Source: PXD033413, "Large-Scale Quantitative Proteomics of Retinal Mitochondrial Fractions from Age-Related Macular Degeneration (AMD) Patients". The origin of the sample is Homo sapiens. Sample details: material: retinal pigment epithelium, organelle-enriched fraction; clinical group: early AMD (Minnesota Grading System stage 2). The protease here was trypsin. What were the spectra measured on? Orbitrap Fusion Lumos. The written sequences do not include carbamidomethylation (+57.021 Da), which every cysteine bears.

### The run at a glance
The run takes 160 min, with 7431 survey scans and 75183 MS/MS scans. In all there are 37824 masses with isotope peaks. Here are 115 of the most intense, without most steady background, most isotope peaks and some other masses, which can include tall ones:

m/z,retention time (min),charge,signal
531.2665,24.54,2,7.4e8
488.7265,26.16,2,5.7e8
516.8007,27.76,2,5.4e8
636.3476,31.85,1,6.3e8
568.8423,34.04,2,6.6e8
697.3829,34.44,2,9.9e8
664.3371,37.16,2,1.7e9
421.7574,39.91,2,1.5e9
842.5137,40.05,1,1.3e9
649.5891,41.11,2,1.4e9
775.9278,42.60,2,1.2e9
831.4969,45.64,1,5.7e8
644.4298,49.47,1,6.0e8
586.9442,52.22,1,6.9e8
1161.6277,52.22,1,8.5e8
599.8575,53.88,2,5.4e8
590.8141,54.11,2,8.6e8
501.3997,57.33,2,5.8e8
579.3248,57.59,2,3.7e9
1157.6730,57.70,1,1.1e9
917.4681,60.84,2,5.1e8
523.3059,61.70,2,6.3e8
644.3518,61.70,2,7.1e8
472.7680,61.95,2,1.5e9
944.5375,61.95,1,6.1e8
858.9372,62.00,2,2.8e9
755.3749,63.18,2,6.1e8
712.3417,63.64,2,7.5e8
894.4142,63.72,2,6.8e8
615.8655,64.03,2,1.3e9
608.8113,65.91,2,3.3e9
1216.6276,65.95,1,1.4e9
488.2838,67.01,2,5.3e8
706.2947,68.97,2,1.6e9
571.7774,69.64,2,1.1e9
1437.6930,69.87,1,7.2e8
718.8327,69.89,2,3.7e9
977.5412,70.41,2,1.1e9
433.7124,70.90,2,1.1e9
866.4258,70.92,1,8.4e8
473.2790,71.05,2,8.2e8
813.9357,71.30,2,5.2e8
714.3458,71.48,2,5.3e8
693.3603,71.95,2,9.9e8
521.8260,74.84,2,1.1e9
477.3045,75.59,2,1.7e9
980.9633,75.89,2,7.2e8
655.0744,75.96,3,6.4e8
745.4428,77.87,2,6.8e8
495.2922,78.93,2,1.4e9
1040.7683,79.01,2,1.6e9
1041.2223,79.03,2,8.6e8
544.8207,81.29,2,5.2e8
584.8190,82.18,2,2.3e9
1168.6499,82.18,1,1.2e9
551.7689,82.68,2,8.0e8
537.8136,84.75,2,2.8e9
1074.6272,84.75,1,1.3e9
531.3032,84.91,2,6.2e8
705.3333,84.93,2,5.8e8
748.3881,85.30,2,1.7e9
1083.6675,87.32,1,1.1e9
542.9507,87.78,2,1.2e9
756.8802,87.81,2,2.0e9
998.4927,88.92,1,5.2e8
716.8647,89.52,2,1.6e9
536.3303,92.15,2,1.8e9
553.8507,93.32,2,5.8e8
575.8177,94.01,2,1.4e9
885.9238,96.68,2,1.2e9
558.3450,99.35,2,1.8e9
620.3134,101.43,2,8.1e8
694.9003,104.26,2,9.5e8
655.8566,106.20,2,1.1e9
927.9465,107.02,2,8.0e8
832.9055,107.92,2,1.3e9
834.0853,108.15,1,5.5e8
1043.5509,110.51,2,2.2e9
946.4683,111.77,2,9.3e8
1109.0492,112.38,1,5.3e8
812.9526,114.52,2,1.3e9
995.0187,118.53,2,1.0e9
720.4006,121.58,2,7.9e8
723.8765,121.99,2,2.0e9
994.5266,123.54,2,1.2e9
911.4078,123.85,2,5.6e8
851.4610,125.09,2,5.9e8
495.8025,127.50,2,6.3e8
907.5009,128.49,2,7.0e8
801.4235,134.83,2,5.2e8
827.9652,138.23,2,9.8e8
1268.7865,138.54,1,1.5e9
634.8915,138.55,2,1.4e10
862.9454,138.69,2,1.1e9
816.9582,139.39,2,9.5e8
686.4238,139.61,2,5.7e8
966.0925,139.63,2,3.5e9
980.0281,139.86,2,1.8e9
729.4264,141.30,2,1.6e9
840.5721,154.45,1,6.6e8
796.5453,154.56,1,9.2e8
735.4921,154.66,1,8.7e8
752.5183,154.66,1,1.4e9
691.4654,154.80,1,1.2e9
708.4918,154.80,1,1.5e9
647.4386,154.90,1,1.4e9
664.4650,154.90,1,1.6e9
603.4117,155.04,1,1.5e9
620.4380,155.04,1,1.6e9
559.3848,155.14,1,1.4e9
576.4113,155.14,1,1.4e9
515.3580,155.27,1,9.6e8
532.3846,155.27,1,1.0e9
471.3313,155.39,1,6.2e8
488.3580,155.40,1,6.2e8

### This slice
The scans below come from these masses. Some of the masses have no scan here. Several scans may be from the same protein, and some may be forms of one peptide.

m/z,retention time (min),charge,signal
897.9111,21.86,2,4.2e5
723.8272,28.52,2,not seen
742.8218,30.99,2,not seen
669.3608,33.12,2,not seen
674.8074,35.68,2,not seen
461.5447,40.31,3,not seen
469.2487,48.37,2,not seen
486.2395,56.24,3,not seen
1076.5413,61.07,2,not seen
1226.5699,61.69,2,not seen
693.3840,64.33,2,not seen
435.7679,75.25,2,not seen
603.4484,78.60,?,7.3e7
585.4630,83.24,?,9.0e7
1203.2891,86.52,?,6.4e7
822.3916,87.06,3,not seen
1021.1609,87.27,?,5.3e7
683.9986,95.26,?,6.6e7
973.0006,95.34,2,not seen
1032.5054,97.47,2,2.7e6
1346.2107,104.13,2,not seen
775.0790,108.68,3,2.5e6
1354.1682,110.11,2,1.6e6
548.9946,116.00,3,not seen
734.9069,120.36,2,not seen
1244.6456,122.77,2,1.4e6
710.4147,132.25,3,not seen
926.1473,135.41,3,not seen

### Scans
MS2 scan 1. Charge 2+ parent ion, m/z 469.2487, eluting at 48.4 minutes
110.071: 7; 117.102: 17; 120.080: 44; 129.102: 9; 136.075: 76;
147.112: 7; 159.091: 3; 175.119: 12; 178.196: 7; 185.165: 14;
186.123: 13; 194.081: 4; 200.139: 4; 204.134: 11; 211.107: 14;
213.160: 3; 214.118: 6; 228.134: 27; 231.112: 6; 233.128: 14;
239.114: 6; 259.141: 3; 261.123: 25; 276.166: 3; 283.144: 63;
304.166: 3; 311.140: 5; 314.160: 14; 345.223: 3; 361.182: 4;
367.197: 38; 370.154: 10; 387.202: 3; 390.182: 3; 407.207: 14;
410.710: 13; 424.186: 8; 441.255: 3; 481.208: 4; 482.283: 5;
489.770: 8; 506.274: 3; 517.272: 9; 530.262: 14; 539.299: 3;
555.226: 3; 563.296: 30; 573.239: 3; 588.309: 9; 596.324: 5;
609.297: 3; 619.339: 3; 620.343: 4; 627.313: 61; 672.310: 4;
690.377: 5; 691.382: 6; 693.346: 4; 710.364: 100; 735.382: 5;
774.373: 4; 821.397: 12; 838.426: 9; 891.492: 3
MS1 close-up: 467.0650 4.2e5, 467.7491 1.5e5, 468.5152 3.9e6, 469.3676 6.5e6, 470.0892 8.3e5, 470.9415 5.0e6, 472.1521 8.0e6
ID: VQFGVMTR
Certainty: 99%
Other possibilities: -
Protein: Hepatocyte growth factor-regulated tyrosine kinase substrate (HGS, O14964)
Ions assigned:
- y6, 710.36
- immonium F, 120.08
- y5, 563.30
- b2, 228.13
- y3, 407.21
- b2-NH3, 211.11
- y7-H2O++, 410.71
- y7-NH3, 821.40
- y1, 175.12
- y7, 838.43
- a2, 200.14
- internal FGV, 304.17
- y2, 276.17
- y2-NH3, 259.14
- y3-NH3, 390.18
- y4, 506.27
Apparently also in the isolation window: IVNVSSLAHHLGR (3+, m/z 468.27): b2 213.16, y3 345.22, y4 482.28, y5 619.34, y6 690.38

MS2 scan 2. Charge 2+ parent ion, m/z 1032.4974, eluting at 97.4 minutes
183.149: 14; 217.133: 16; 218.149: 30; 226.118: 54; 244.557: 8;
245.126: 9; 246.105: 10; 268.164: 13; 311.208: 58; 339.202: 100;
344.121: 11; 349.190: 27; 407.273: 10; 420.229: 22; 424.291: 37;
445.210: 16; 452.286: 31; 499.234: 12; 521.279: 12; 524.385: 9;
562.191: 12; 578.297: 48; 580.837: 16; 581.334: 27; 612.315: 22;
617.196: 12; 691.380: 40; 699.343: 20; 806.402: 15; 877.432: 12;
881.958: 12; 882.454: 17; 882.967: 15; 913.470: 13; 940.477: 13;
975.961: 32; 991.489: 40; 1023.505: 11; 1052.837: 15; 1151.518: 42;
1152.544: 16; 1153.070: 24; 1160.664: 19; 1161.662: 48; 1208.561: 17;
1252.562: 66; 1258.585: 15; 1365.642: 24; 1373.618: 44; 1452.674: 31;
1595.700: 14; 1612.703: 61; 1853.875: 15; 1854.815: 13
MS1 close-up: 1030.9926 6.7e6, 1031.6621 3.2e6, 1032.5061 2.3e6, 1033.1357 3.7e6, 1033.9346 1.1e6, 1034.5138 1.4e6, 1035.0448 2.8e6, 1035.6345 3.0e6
ID: LPGAICSLTCGGADIGTAMAK
Certainty: 99%
Other possibilities: -
Protein: Alpha-aminoadipic semialdehyde dehydrogenase (ALDH7A1, P49419)
Ions assigned:
- b4, 339.20
- y13, 1252.56
- y16, 1612.70
- a4, 311.21
- internal PGA, 226.12
- y6, 578.30
- b14, 1373.62
- y12, 1151.52
- y7, 691.38
- y11, 991.49
- a5, 424.29
- y20++, 975.96
- b5, 452.29
- y15, 1452.67
- y2, 218.15
- y3, 349.19
- y14, 1365.64
- y4, 420.23
- b6, 612.32
- b7, 699.34
- y8, 806.40
- b13, 1258.59
- y19, 1853.88
- a2, 183.15
- y16-NH3, 1595.70
- b9, 913.47
- b3, 268.16
- y9, 877.43
- y5, 521.28
- internal PGAIC, 499.23
- precursor-H2O++, 1023.51

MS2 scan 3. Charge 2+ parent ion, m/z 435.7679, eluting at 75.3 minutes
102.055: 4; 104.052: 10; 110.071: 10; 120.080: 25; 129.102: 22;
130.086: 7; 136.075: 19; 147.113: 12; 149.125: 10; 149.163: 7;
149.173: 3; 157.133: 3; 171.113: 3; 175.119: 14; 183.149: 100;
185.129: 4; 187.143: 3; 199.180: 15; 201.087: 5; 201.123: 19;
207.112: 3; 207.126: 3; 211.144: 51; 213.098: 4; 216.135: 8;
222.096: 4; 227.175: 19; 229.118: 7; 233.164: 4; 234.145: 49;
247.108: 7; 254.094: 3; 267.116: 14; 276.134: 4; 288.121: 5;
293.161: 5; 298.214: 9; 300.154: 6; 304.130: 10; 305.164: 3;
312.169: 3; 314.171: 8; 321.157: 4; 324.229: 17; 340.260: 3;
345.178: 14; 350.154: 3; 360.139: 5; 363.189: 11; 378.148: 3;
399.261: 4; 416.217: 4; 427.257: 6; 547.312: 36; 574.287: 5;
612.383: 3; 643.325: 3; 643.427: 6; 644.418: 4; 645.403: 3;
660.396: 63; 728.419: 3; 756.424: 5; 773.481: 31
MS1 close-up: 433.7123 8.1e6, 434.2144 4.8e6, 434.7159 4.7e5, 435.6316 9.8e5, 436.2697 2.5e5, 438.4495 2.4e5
ID: PLLLAESK
Certainty: 99%
Other possibilities: -
Protein: Intermembrane lipid transfer protein VPS13C (VPS13C, Q709C8)
Ions assigned:
- a2, 183.15
- y6, 660.40
- b2, 211.14
- y2, 234.15
- y5, 547.31
- y7, 773.48
- y1-H2O, 129.10
- internal LL, 227.18
- b3, 324.23
- internal LL-CO, 199.18
- y3-H2O, 345.18
- y1, 147.11
- y3, 363.19
- internal LLA, 298.21
- internal LAE, 314.17
- y2-H2O, 216.14
- y1-NH3, 130.09
- precursor-NH3++, 427.26
- internal AES, 288.12
- internal AE, 201.09
- internal LA, 185.13
- immonium E, 102.06
- y4-H2O, 416.22
- internal LLL, 340.26
- internal LA-CO, 157.13

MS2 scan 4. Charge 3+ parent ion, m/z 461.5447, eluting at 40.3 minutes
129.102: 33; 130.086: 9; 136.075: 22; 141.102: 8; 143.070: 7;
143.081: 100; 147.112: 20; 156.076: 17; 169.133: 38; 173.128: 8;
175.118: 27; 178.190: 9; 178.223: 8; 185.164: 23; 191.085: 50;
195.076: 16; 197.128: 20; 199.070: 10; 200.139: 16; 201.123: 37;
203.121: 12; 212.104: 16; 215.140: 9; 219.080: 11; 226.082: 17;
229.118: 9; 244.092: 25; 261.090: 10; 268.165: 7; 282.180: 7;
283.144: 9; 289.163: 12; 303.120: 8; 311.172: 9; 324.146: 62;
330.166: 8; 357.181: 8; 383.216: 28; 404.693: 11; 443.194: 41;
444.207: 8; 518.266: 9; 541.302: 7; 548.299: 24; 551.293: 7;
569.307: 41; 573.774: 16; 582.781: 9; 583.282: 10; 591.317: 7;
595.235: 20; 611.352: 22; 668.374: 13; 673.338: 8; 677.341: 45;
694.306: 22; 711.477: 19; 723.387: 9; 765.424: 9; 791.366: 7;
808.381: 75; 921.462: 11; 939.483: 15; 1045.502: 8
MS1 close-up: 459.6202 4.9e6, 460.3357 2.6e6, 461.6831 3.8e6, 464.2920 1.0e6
ID: SMENIMEMNKR
Certainty: 99%
Other possibilities: -
Protein: Disks large homolog 1 (DLG1, Q12959)
Ions assigned:
- y6, 808.38
- a2, 191.09
- y5, 677.34
- y1, 175.12
- y4, 548.30
- y9-H2O++, 573.77
- b2, 219.08
- y7, 921.46
- y6++, 404.69
- y9++ isotope, 583.28
- y9++, 582.78
- y8++, 518.27
- y5-H2O++, 330.17
- y6-NH3, 791.37

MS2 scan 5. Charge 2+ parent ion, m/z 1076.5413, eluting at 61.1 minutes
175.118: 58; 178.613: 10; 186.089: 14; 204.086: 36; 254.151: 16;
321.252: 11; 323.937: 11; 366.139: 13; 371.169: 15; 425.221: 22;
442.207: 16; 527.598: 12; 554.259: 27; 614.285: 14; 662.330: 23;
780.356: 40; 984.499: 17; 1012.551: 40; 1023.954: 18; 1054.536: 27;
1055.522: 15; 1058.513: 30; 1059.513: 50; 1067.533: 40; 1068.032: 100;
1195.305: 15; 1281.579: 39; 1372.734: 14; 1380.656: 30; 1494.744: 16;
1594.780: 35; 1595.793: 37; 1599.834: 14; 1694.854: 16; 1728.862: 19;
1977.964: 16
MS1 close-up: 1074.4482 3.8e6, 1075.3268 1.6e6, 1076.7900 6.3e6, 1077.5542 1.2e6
ID: NAGQAVTIVAQYRPEEYSR
Certainty: 90%
Other possibilities: -
Protein: Disks large homolog 1 (DLG1, Q12959)
Ions assigned:
- precursor-NH3++, 1068.03
- y1, 175.12
- y6, 780.36
- precursor-H2O++, 1067.53
- y10-NH3, 1281.58
- y13-NH3 isotope, 1595.79
- y13-NH3, 1594.78
- y11-NH3, 1380.66
- y4, 554.26
- y3, 425.22
- b18, 1977.96
- b5, 442.21
- b4, 371.17
- y9++, 614.29
- b2, 186.09
- b13, 1372.73

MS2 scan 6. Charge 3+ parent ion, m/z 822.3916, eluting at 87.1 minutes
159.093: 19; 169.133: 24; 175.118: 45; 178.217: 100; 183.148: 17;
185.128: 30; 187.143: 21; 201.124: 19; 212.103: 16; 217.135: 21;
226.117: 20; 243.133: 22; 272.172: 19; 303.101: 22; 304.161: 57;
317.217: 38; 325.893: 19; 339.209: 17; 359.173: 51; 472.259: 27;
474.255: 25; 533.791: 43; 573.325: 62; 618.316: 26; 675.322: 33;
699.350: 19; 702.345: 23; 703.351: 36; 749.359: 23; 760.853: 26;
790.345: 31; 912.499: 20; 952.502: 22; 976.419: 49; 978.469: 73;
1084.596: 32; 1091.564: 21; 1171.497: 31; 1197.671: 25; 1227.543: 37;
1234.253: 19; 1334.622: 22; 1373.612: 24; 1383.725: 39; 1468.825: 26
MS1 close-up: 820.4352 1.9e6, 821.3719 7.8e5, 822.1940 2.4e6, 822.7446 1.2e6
ID: LPGAICSLTCGGADIGTAMAKDER picked at isotope +1
Certainty: 90%
Other possibilities: -
Protein: Alpha-aminoadipic semialdehyde dehydrogenase (ALDH7A1, P49419)
Ions assigned:
- y9, 978.47
- y2, 304.16
- y1, 175.12
- y5, 618.32
- b14, 1373.61
- y6, 749.36
- y13, 1334.62
- y10, 1091.56
- internal PGA, 226.12
- b7, 699.35
- a2, 183.15
- b4, 339.21

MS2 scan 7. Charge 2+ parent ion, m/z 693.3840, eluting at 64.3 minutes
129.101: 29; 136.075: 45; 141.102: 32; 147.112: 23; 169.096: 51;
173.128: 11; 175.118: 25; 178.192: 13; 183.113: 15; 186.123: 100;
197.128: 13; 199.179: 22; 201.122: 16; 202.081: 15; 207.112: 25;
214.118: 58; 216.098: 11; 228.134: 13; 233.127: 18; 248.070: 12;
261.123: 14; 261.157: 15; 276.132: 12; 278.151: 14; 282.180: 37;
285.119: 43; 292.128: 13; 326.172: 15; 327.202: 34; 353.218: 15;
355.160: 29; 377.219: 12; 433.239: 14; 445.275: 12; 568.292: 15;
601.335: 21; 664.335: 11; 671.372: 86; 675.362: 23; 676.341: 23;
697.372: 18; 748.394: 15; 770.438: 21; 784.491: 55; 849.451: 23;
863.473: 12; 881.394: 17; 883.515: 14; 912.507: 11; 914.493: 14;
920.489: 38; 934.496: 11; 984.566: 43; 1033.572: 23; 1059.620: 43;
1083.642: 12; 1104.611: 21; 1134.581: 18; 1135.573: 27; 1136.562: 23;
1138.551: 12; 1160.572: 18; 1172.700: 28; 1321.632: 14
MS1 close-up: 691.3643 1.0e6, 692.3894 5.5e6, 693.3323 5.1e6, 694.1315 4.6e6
ID: NSTVTLVPEQIGK
Certainty: 99%
Other possibilities: -
Protein: TOM1-like protein 1 (TOM1L1, O75674)
Ions assigned:
- y2-H2O, 186.12
- y6, 671.37
- b3-H2O, 285.12
- y9, 984.57
- y1-H2O, 129.10
- y1, 147.11
- y7, 770.44
- b2, 202.08
- y8, 883.52
- y4, 445.28
- y10, 1083.64
Apparently also in the isolation window: LAPALATGNTVVMK (2+, m/z 693.39): y2 278.15, b3 282.18, b4 353.22, y3 377.22, y7 748.39, y8 849.45, y9 920.49, y10 1033.57, y11 1104.61

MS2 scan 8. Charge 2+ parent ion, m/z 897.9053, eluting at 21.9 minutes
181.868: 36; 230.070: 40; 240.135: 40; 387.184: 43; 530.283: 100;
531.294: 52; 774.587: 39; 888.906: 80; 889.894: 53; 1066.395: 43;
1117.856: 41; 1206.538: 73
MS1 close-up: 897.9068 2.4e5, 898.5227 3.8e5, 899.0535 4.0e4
ID: EKETTGESCKDHFAR
Certainty: 60%
Other possibilities: something unlisted, probability 40%
Protein: Hyccin (HYCC1, Q9BYI3), if the peptide is right
Ions assigned:
- y4, 530.28
- precursor-H2O++, 888.91
- y10, 1206.54
- b3, 387.18
- b2-H2O, 240.14

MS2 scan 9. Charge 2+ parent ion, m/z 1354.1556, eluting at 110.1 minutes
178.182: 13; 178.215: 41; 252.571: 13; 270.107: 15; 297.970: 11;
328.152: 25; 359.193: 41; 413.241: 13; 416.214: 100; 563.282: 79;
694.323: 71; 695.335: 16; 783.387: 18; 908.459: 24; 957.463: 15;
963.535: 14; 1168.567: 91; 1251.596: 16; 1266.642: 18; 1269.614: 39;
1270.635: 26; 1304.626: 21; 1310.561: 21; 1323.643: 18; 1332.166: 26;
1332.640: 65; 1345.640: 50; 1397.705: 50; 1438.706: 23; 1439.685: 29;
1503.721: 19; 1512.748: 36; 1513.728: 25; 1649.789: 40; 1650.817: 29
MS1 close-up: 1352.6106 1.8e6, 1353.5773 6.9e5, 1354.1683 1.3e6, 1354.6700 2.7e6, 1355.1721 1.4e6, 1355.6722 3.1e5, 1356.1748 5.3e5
ID: TPELNLDQFHDKTPYTIMFGPDK
Certainty: 99%
Other possibilities: -
Protein: Calnexin (CANX, P27824)
Ions assigned:
- y4, 416.21
- y10, 1168.57
- y5, 563.28
- y6, 694.32
- y12, 1397.71
- precursor-NH3++, 1345.64
- y3, 359.19
- y14, 1649.79
- y11, 1269.61
- y13, 1512.75
- b3, 328.15
- y8, 908.46
- b12, 1438.71
- b7, 783.39
- y11-H2O, 1251.60
- internal GPD, 270.11

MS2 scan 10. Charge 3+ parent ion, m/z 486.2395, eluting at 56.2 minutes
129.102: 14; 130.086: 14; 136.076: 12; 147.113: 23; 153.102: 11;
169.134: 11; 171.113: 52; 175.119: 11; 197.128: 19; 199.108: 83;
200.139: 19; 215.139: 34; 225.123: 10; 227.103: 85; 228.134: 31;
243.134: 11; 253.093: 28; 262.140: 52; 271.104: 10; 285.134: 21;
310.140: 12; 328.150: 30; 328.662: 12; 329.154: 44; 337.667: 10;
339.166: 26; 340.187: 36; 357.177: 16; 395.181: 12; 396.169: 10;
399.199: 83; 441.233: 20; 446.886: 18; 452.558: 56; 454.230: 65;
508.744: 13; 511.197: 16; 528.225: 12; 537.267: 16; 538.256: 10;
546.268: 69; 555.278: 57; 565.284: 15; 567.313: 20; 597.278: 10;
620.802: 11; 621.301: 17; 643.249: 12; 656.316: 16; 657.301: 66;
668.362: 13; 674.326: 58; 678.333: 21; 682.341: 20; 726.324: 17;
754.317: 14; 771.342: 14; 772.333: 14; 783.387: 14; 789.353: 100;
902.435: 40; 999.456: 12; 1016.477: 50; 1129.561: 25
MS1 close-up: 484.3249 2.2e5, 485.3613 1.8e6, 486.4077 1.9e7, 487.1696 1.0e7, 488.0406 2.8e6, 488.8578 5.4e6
Against scan 9, this peptide measures about 1250.60 Da lighter. Shared peaks include that scan's b3 and b7. Shifted by that mass: that scan's y13 to 262.14 (y2 here), y14 to 399.20 (y3 here).
ID: TPELNLDQFHDK
Certainty: 99%
Other possibilities: -
Protein: Calnexin (CANX, P27824)
Ions assigned:
- y6, 789.35
- internal PE, 227.10
- b2, 199.11
- y3, 399.20
- y4, 546.27
- y5-NH3, 657.30
- internal PELN, 454.23
- y5, 674.33
- b5, 555.28
- y11+++, 452.56
- a2, 171.11
- y2, 262.14
- y8, 1016.48
- y5-NH3++, 329.15
- y7, 902.44
- internal PEL, 340.19
- internal EL-CO, 215.14
- internal LN, 228.13
- b3, 328.15
- internal HD, 253.09
- internal ELN-H2O, 339.17
- y9, 1129.56
- y1, 147.11
- internal FH, 285.13
- y11++, 678.33
- b4, 441.23
- internal PELNL, 567.31
- internal PELNLD, 682.34
- internal LN-CO, 200.14
- y10-H2O++ isotope, 621.30
- y5-H2O, 656.32
- internal ELN, 357.18
- b5-H2O, 537.27
- y9++, 565.28
- b7, 783.39
- y6-NH3, 772.33
- y1-NH3, 130.09
- y1-H2O, 129.10
- y6-H2O, 771.34
- y8++, 508.74
- b6, 668.36
- y5-H2O++, 328.66
- y8-NH3, 999.46
- y6++, 395.18
- b3-H2O, 310.14
- y10-H2O++, 620.80
- internal EL, 243.13
- y5++, 337.67
- b5-NH3, 538.26
- internal EL-H2O, 225.12

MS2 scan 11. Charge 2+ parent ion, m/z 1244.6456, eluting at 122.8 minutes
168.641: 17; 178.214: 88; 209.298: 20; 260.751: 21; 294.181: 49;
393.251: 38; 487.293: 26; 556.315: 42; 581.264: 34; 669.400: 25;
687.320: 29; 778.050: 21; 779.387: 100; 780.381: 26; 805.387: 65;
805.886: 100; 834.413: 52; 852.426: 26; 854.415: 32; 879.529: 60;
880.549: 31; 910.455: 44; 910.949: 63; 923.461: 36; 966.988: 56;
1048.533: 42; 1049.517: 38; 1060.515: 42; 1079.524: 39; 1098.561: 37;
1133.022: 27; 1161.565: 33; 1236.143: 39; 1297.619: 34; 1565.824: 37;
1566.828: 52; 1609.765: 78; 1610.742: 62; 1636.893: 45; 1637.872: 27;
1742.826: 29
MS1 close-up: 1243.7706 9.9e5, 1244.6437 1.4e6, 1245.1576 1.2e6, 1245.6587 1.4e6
ID: TGLGHDASIAHTETFAPILYVFK
Certainty: 90%
Other possibilities: -
Protein: Alpha-aminoadipic semialdehyde dehydrogenase (ALDH7A1, P49419)
Ions assigned:
- b16++ isotope, 805.89
- b16, 1609.77
- b16++, 805.39
- b18++ isotope, 910.95
- y7, 879.53
- b19++, 966.99
- b9-H2O, 834.41
- y13 isotope, 1566.83
- y2, 294.18
- y14, 1636.89
- b18++, 910.46
- y4, 556.32
- b20++, 1048.53
- b11, 1060.52
- precursor-NH3++, 1236.14
- y3, 393.25
- y13, 1565.82
- b10, 923.46
- b6, 581.26
- b12, 1161.57
- b14-H2O++, 687.32
- internal PILY, 487.29
- b9, 852.43
- y5, 669.40

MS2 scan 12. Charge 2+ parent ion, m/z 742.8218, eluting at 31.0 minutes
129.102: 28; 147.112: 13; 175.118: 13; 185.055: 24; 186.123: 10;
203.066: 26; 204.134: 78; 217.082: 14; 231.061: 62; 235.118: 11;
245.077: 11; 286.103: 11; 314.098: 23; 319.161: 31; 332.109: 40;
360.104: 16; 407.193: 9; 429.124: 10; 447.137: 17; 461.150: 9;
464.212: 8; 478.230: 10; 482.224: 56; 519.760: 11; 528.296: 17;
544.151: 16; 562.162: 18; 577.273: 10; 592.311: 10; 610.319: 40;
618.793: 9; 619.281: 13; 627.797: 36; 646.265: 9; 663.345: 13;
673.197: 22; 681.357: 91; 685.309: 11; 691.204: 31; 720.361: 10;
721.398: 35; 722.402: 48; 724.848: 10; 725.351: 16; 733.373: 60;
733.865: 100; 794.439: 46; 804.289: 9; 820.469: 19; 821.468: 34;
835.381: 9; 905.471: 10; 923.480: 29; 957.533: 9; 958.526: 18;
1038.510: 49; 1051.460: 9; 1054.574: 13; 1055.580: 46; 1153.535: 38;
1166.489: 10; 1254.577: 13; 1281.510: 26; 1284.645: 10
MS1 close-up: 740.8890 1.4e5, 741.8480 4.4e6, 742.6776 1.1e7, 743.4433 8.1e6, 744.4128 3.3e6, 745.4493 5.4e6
ID: DDTDDEIAKYDGK
Certainty: 99%
Other possibilities: -
Protein: Calnexin (CANX, P27824)
Ions assigned:
- y6, 681.36
- y2, 204.13
- b2, 231.06
- y4, 482.22
- y9, 1038.51
- y7, 794.44
- y5, 610.32
- b3, 332.11
- y10, 1153.54
- y11++, 627.80
- y3, 319.16
- b6, 691.20
- y8, 923.48
- y1-H2O, 129.10
- a2, 203.07
- b11, 1281.51
- b3-H2O, 314.10
- b6-H2O, 673.20
- b5, 562.16
- b4, 447.14
- b5-H2O, 544.15
- internal DDE, 360.10
- internal DT, 217.08
- y1, 147.11
- y11, 1254.58
- y11-NH3++, 619.28
- y6-H2O, 663.35
- internal DE, 245.08
- y9++, 519.76
- y12++, 685.31
- y10++, 577.27
- y8-H2O, 905.47
- internal AKYD, 478.23
- b10, 1166.49
- y2-H2O, 186.12
- b4-H2O, 429.12
- y5-H2O, 592.31
- b7, 804.29
- y11-H2O++, 618.79
- internal KYD, 407.19
- internal TDDE, 461.15
- y4-H2O, 464.21

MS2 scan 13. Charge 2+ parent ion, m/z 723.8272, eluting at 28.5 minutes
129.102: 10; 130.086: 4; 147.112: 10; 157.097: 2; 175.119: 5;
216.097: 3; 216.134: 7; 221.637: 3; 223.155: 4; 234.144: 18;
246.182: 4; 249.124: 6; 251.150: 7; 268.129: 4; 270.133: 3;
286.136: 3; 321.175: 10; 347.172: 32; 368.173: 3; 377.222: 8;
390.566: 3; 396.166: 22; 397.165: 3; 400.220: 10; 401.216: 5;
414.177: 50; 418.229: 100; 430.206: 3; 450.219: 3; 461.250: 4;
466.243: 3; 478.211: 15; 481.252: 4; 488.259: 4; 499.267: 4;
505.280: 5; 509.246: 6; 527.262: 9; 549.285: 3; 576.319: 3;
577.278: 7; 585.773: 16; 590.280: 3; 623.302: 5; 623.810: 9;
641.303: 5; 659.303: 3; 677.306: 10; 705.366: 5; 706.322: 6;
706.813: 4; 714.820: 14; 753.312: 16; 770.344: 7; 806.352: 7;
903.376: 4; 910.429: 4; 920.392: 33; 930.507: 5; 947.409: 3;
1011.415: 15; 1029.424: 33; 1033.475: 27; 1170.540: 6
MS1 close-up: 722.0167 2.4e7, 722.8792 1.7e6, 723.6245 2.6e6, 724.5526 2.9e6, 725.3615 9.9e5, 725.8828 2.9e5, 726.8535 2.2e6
ID: EFHLNESGDPSSK
Certainty: 99%
Other possibilities: -
Protein: Protein SET (SET, Q01105) (or a close relative)
Ions assigned:
- y4, 418.23
- b3, 414.18
- y9, 920.39
- b9, 1029.42
- y10, 1033.48
- b3-H2O, 396.17
- y2, 234.14
- b6-NH3, 753.31
- y11++, 585.77
- b9-H2O, 1011.42
- precursor-H2O++, 714.82
- y3, 321.18
- y1, 147.11
- y1-H2O, 129.10
- y7, 677.31
- y4-H2O, 400.22
- b4, 527.26
- b6, 770.34
- y2-H2O, 216.13
- internal HL, 251.15
- y8, 806.35
- b4-H2O, 509.25
- y11, 1170.54
- a2, 249.12
- b5, 641.30
- y9-NH3, 903.38
- a4, 499.27
- y1-NH3, 130.09
- internal HL-CO, 223.16
- y12++, 659.30
- y6, 590.28

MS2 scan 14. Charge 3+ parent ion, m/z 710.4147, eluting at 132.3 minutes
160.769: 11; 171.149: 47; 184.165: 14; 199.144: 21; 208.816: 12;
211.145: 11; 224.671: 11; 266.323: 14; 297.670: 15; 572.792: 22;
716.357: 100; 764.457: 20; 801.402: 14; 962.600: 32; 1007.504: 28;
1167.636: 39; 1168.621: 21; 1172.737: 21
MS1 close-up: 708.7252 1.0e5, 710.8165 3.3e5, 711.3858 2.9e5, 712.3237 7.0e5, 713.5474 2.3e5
ID: VVSLLLSHLPLLQPGNTEAK
Certainty: 60%
Other possibilities: something unlisted, probability 40%
Protein: Protein Smaug homolog 2 (SAMD4B, Q5PRF9), if the peptide is right
Ions assigned:
- y7, 716.36
- a2, 171.15
- y11, 1167.64
- b9, 962.60
- b2, 199.14
- b11, 1172.74
- internal LP, 211.15

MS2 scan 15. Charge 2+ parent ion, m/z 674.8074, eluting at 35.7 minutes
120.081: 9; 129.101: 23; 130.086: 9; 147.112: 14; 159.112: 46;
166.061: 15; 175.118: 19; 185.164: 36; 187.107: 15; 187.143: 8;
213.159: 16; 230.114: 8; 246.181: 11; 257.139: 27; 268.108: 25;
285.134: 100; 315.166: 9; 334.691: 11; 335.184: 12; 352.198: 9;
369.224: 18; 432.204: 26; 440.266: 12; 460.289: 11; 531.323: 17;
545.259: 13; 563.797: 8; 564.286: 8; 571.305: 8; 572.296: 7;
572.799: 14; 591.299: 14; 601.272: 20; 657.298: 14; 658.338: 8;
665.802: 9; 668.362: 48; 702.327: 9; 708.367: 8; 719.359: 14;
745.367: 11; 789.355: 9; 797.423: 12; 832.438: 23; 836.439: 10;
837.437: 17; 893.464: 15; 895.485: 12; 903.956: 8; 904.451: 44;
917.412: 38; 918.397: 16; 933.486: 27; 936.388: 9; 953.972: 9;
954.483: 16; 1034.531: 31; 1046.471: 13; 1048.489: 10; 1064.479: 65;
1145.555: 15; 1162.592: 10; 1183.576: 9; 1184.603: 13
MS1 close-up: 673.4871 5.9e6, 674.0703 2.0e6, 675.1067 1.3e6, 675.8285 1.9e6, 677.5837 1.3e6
ID: FHFGDSLCTHK
Certainty: 99%
Other possibilities: -
Protein: Mitochondrial-processing peptidase subunit beta (PMPCB, O75439)
Ions assigned:
- b2, 285.13
- y9, 1064.48
- y8, 917.41
- a2, 257.14
- b3, 432.20
- y1-H2O, 129.10
- y10++, 601.27
- y1, 147.11
- y9-H2O, 1046.47
- y4, 545.26
- y6, 745.37
- y1-NH3, 130.09
- precursor-H2O++, 665.80
- immonium F, 120.08
- y5, 658.34
Apparently also in the isolation window: SVQTTLQTDEVK (2+, m/z 674.85): b2 187.11, y2 246.18, b3 315.17, y5 591.30, y6 719.36, y7 832.44, y8 933.49, y9 1034.53, y10 1162.59

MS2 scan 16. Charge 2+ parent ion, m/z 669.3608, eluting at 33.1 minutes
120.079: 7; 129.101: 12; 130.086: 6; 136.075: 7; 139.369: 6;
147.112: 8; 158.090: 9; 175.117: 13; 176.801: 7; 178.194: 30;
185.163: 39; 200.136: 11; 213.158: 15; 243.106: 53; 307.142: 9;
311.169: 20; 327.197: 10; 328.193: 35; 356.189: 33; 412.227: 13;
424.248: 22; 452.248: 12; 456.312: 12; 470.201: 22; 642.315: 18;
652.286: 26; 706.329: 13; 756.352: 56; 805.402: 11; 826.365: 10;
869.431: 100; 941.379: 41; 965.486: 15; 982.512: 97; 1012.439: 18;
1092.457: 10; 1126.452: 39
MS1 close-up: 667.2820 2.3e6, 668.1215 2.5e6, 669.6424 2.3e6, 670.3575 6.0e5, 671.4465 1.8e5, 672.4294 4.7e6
ID: AGNILLNTEGHAK
Certainty: 99%
Other possibilities: -
Protein: Serine/threonine-protein kinase 4 (STK4, Q13043) (or a close relative)
Ions assigned:
- y8, 869.43
- y9, 982.51
- y7, 756.35
- b3, 243.11
- a4, 328.19
- b4, 356.19
- y6, 642.32
- b10-H2O, 965.49
- y4, 412.23
- y1-H2O, 129.10
- b5-NH3, 452.25
- y2-H2O, 200.14
- y1, 147.11
- y1-NH3, 130.09

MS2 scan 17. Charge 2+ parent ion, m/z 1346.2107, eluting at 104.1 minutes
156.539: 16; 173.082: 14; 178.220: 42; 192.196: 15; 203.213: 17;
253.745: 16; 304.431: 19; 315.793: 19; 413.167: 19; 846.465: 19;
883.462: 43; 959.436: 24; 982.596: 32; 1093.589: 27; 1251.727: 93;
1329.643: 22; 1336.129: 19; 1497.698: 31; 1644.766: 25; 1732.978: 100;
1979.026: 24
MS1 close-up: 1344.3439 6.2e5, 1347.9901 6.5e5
ID: QETAQISSNPPTSVPTAPALSSVIAPK
Certainty: 60%
Other possibilities: something unlisted, probability 40%
Protein: TOM1-like protein 1 (TOM1L1, O75674), if the peptide is right
Ions assigned:
- y18, 1732.98
- y13, 1251.73
- y10, 982.60
- b9, 959.44
- b4-NH3, 413.17

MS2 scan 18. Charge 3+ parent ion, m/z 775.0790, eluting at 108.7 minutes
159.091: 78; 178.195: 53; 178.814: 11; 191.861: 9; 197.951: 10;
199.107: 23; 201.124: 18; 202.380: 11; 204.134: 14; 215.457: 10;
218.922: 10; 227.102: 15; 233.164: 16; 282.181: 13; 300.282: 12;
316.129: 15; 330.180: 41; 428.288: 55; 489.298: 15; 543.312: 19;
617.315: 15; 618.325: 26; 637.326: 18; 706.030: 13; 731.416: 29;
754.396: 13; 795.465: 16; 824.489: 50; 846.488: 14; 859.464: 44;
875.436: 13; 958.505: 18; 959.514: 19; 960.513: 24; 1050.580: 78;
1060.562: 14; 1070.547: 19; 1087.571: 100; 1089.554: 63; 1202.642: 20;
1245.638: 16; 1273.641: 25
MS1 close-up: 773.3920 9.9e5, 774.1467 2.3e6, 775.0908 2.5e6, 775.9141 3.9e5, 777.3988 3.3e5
ID: RSSVSTIQVEWPEPDLAPAIK
Certainty: 90%
Other possibilities: -
Protein: Claudin-23 (CLDN23, Q96B33)
Ions assigned:
- b10, 1087.57
- y10, 1050.58
- immonium W, 159.09
- y4, 428.29
- y8, 824.49
- b8, 859.46
- b7, 731.42
- b6, 618.33
- b11, 1273.64
- internal PE-CO, 199.11
- b10-NH3, 1070.55
- b11++, 637.33
- internal EW, 316.13
- internal PE, 227.10
- internal LAP, 282.18

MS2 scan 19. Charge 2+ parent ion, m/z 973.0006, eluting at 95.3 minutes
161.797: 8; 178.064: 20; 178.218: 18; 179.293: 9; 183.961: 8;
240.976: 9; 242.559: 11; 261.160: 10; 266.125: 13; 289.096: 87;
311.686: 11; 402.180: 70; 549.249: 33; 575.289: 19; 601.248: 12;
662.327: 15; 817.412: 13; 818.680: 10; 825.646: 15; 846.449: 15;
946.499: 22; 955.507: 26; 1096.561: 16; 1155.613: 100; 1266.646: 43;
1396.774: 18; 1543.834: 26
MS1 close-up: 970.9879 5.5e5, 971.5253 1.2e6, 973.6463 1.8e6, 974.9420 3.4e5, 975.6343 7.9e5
ID: CQLFIQPAGILEHQYK
Certainty: 90%
Other possibilities: -
Protein: Intermembrane lipid transfer protein VPS13C (VPS13C, Q709C8)
Ions assigned:
- y10, 1155.61
- b2, 289.10
- b3, 402.18
- y11-NH3, 1266.65
- b4, 549.25
- y13, 1543.83
- y4, 575.29
- y12, 1396.77
- b5, 662.33
- y6, 817.41
- internal HQ, 266.13
- internal LF, 261.16

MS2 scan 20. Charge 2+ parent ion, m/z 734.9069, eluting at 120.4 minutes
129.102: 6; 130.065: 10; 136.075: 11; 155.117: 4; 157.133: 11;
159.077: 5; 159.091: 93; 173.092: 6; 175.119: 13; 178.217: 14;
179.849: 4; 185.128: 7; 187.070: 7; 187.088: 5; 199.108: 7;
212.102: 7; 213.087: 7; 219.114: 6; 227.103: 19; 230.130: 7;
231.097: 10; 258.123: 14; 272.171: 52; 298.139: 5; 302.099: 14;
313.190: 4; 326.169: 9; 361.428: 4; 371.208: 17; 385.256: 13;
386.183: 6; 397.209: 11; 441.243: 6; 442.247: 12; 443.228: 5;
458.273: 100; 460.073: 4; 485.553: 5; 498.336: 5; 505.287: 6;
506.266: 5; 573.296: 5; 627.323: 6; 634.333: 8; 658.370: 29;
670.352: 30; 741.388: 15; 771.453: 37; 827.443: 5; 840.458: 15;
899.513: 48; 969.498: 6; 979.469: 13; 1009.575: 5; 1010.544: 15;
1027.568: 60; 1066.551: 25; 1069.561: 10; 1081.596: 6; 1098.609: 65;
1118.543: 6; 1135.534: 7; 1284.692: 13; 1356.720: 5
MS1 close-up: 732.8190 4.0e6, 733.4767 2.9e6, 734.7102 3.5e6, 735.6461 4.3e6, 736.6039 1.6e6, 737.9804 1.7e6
ID: LAWAQQLCLLPR
Certainty: 99%
Other possibilities: -
Protein: Ral GTPase-activating protein subunit beta (RALGAPB, Q86X10)
Ions assigned:
- immonium W, 159.09
- y9, 1098.61
- y8, 1027.57
- y2, 272.17
- y7, 899.51
- y6, 771.45
- y5, 658.37
- b9-H2O, 1066.55
- b3, 371.21
- y8-NH3, 1010.54
- internal AW, 258.12
- y1, 175.12
- y3, 385.26
- y10, 1284.69
- b4, 442.25
- a2, 157.13
- y10-NH3++, 634.33
- b2, 185.13
- internal AW-CO, 230.13
- internal AQQL, 441.24
- internal WAQ, 386.18
- y4, 498.34

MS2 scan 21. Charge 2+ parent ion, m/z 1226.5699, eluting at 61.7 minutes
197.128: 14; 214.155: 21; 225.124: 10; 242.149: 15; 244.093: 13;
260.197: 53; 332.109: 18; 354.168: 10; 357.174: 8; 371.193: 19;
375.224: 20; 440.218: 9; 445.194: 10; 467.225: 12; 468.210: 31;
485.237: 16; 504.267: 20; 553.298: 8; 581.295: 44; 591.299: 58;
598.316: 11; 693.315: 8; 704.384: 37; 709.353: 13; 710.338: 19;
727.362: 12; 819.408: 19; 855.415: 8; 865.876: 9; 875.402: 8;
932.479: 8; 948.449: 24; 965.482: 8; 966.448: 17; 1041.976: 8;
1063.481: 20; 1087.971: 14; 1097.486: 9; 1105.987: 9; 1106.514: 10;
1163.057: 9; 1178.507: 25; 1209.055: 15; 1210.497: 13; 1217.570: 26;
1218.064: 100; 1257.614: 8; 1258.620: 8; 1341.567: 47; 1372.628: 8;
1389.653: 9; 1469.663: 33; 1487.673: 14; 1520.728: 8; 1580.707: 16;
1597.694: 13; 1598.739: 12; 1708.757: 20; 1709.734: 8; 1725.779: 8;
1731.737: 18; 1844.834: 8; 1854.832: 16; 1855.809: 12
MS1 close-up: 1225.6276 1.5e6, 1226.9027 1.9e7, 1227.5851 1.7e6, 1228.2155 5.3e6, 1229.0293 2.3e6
ID: QLENLEQQKYDDEDISEDIK
Certainty: 99%
Other possibilities: -
Protein: V-type proton ATPase subunit H (ATP6V1H, Q9UI12)
Ions assigned:
- precursor-NH3++, 1218.06
- y5, 591.30
- y2, 260.20
- y11, 1341.57
- b5-NH3, 581.30
- y6, 704.38
- y12, 1469.66
- b4-NH3, 468.21
- precursor-H2O++, 1217.57
- y10, 1178.51
- y8, 948.45
- a2, 214.16
- y4, 504.27
- y14-NH3, 1708.76
- y9, 1063.48
- y3, 375.22
- y7, 819.41
- b6-NH3, 710.34
- b3, 371.19
- b14-NH3, 1731.74
- internal SED, 332.11
- b8-NH3, 966.45
- b4, 485.24
- y13-NH3, 1580.71
- y15, 1854.83
- b2, 242.15
- b18-H2O++, 1087.97
- b12-NH3, 1487.67
- internal EN, 244.09
- b6-H2O, 709.35
- b6, 727.36
- b4-H2O, 467.23
- b5, 598.32
- internal EDIS, 445.19
- b3-NH3, 354.17
- b2-NH3, 225.12
- y18++, 1105.99
- b11, 1389.65
- y18-NH3++, 1097.49
- b14-H2O++, 865.88
- y14, 1725.78
- b15-NH3, 1844.83
- b11-NH3, 1372.63
- b8-H2O, 965.48
- internal LEN, 357.17
- b10-NH3 isotope, 1258.62
- b7, 855.42
- b10-NH3, 1257.61

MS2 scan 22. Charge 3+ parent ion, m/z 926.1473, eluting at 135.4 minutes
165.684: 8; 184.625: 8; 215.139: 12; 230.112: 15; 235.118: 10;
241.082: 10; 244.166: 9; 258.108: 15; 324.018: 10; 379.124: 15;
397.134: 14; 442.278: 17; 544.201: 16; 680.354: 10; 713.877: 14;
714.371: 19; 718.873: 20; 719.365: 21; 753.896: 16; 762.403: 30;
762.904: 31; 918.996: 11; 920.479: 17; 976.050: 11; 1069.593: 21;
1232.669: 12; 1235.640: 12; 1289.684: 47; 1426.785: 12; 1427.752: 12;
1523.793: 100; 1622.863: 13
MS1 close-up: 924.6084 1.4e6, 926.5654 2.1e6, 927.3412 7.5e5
ID: QESSFFTLTIVPHGYTEVANIPVAR
Certainty: 90%
Other possibilities: -
Protein: Intermembrane lipid transfer protein VPS13C (VPS13C, Q709C8)
Ions assigned:
- y14, 1523.79
- y12, 1289.68
- y14++ isotope, 762.90
- y14++, 762.40
- y10, 1069.59
- y4, 442.28
- precursor-NH3+++, 920.48
- y14-NH3++, 753.90
- a2, 230.11
- b2, 258.11
- y13++, 713.88
- y15, 1622.86
- y11, 1232.67
- internal TL, 215.14
- b11-H2O, 1235.64
- y17++, 919.00
- internal PH, 235.12
- b2-NH3, 241.08

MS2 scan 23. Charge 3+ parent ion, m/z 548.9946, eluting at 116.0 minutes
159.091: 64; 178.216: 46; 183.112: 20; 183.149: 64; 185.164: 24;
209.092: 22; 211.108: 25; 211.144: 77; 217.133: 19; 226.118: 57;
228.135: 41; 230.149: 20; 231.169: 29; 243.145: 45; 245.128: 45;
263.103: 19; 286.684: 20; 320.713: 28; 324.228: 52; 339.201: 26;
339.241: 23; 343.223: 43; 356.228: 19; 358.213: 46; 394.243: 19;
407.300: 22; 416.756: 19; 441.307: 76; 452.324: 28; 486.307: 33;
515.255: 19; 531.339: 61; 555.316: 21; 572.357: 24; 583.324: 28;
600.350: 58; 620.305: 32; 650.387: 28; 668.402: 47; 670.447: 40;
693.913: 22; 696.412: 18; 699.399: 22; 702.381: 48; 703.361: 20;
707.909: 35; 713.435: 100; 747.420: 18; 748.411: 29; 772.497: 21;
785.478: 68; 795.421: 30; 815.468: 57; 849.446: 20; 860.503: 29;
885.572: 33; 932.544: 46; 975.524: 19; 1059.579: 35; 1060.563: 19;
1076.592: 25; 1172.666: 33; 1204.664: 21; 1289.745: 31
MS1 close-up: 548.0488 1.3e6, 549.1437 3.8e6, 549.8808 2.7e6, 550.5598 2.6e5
ID: LNKPFLFDTKPLIV
Certainty: 99%
Other possibilities: -
Protein: Calnexin (CANX, P27824)
Ions assigned:
- b6, 713.44
- y4, 441.31
- y7, 785.48
- b5, 600.35
- internal PLI, 324.23
- internal PFL, 358.21
- y8, 932.54
- b2, 228.14
- y6, 670.45
- b12++, 707.91
- internal KPFL, 486.31
- internal PFLFD, 620.31
- y11, 1289.75
- y2, 231.17
- b7, 860.50
- b5-NH3, 583.32
- internal KPLI, 452.32
- b3-NH3, 339.20
- b9, 1076.59
- b2-NH3, 211.11
- a5, 572.36
- internal KPL, 339.24
- b12-NH3++, 699.40
- b10, 1204.66
- b3, 356.23
- b8, 975.52
- b6-NH3, 696.41

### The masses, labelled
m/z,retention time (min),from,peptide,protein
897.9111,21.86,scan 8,EKETTGESCKDHFAR (uncertain),"HYCC1, if the peptide is right"
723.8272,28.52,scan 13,EFHLNESGDPSSK,SET (or a close relative)
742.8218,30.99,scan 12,DDTDDEIAKYDGK,CANX
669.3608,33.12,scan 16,AGNILLNTEGHAK,STK4 (or a close relative)
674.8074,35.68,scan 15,FHFGDSLCTHK,PMPCB
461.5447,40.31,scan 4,SMENIMEMNKR,DLG1
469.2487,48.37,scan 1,VQFGVMTR,HGS
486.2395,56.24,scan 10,TPELNLDQFHDK,CANX
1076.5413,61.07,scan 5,NAGQAVTIVAQYRPEEYSR,DLG1
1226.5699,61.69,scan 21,QLENLEQQKYDDEDISEDIK,ATP6V1H
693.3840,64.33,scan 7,NSTVTLVPEQIGK,TOM1L1
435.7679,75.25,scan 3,PLLLAESK,VPS13C
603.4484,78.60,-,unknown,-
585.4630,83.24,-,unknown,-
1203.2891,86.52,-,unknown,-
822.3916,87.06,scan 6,LPGAICSLTCGGADIGTAMAKDER picked at isotope +1,ALDH7A1
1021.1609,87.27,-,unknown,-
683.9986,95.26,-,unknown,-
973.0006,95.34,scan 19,CQLFIQPAGILEHQYK,VPS13C
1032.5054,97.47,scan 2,LPGAICSLTCGGADIGTAMAK,ALDH7A1
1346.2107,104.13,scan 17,QETAQISSNPPTSVPTAPALSSVIAPK (uncertain),"TOM1L1, if the peptide is right"
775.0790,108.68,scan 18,RSSVSTIQVEWPEPDLAPAIK,CLDN23
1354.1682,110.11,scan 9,TPELNLDQFHDKTPYTIMFGPDK,CANX
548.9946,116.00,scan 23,LNKPFLFDTKPLIV,CANX
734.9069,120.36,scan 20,LAWAQQLCLLPR,RALGAPB
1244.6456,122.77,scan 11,TGLGHDASIAHTETFAPILYVFK,ALDH7A1
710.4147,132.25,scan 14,VVSLLLSHLPLLQPGNTEAK (uncertain),"SAMD4B, if the peptide is right"
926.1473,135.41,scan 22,QESSFFTLTIVPHGYTEVANIPVAR,VPS13C

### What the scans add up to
- Scans 2, 6 and 11: 3 peptides of Alpha-aminoadipic semialdehyde dehydrogenase (ALDH7A1, P49419). These scans cover residues 243-266 and 415-437 of its 539 residues.
- Scans 3, 19 and 22: 3 peptides of Intermembrane lipid transfer protein VPS13C (VPS13C, Q709C8). These scans cover residues 2297-2304, 2483-2507 and 2588-2603 of its 3753 residues.
- Scans 4 and 5: 2 peptides of Disks large homolog 1 (DLG1, Q12959). These scans cover residues 534-552 and 834-844 of its 904 residues.
- Scans 9, 10, 12 and 23: 4 peptides of Calnexin (CANX, P27824). These scans cover residues 91-103, 135-148 and 171-193 of its 592 residues.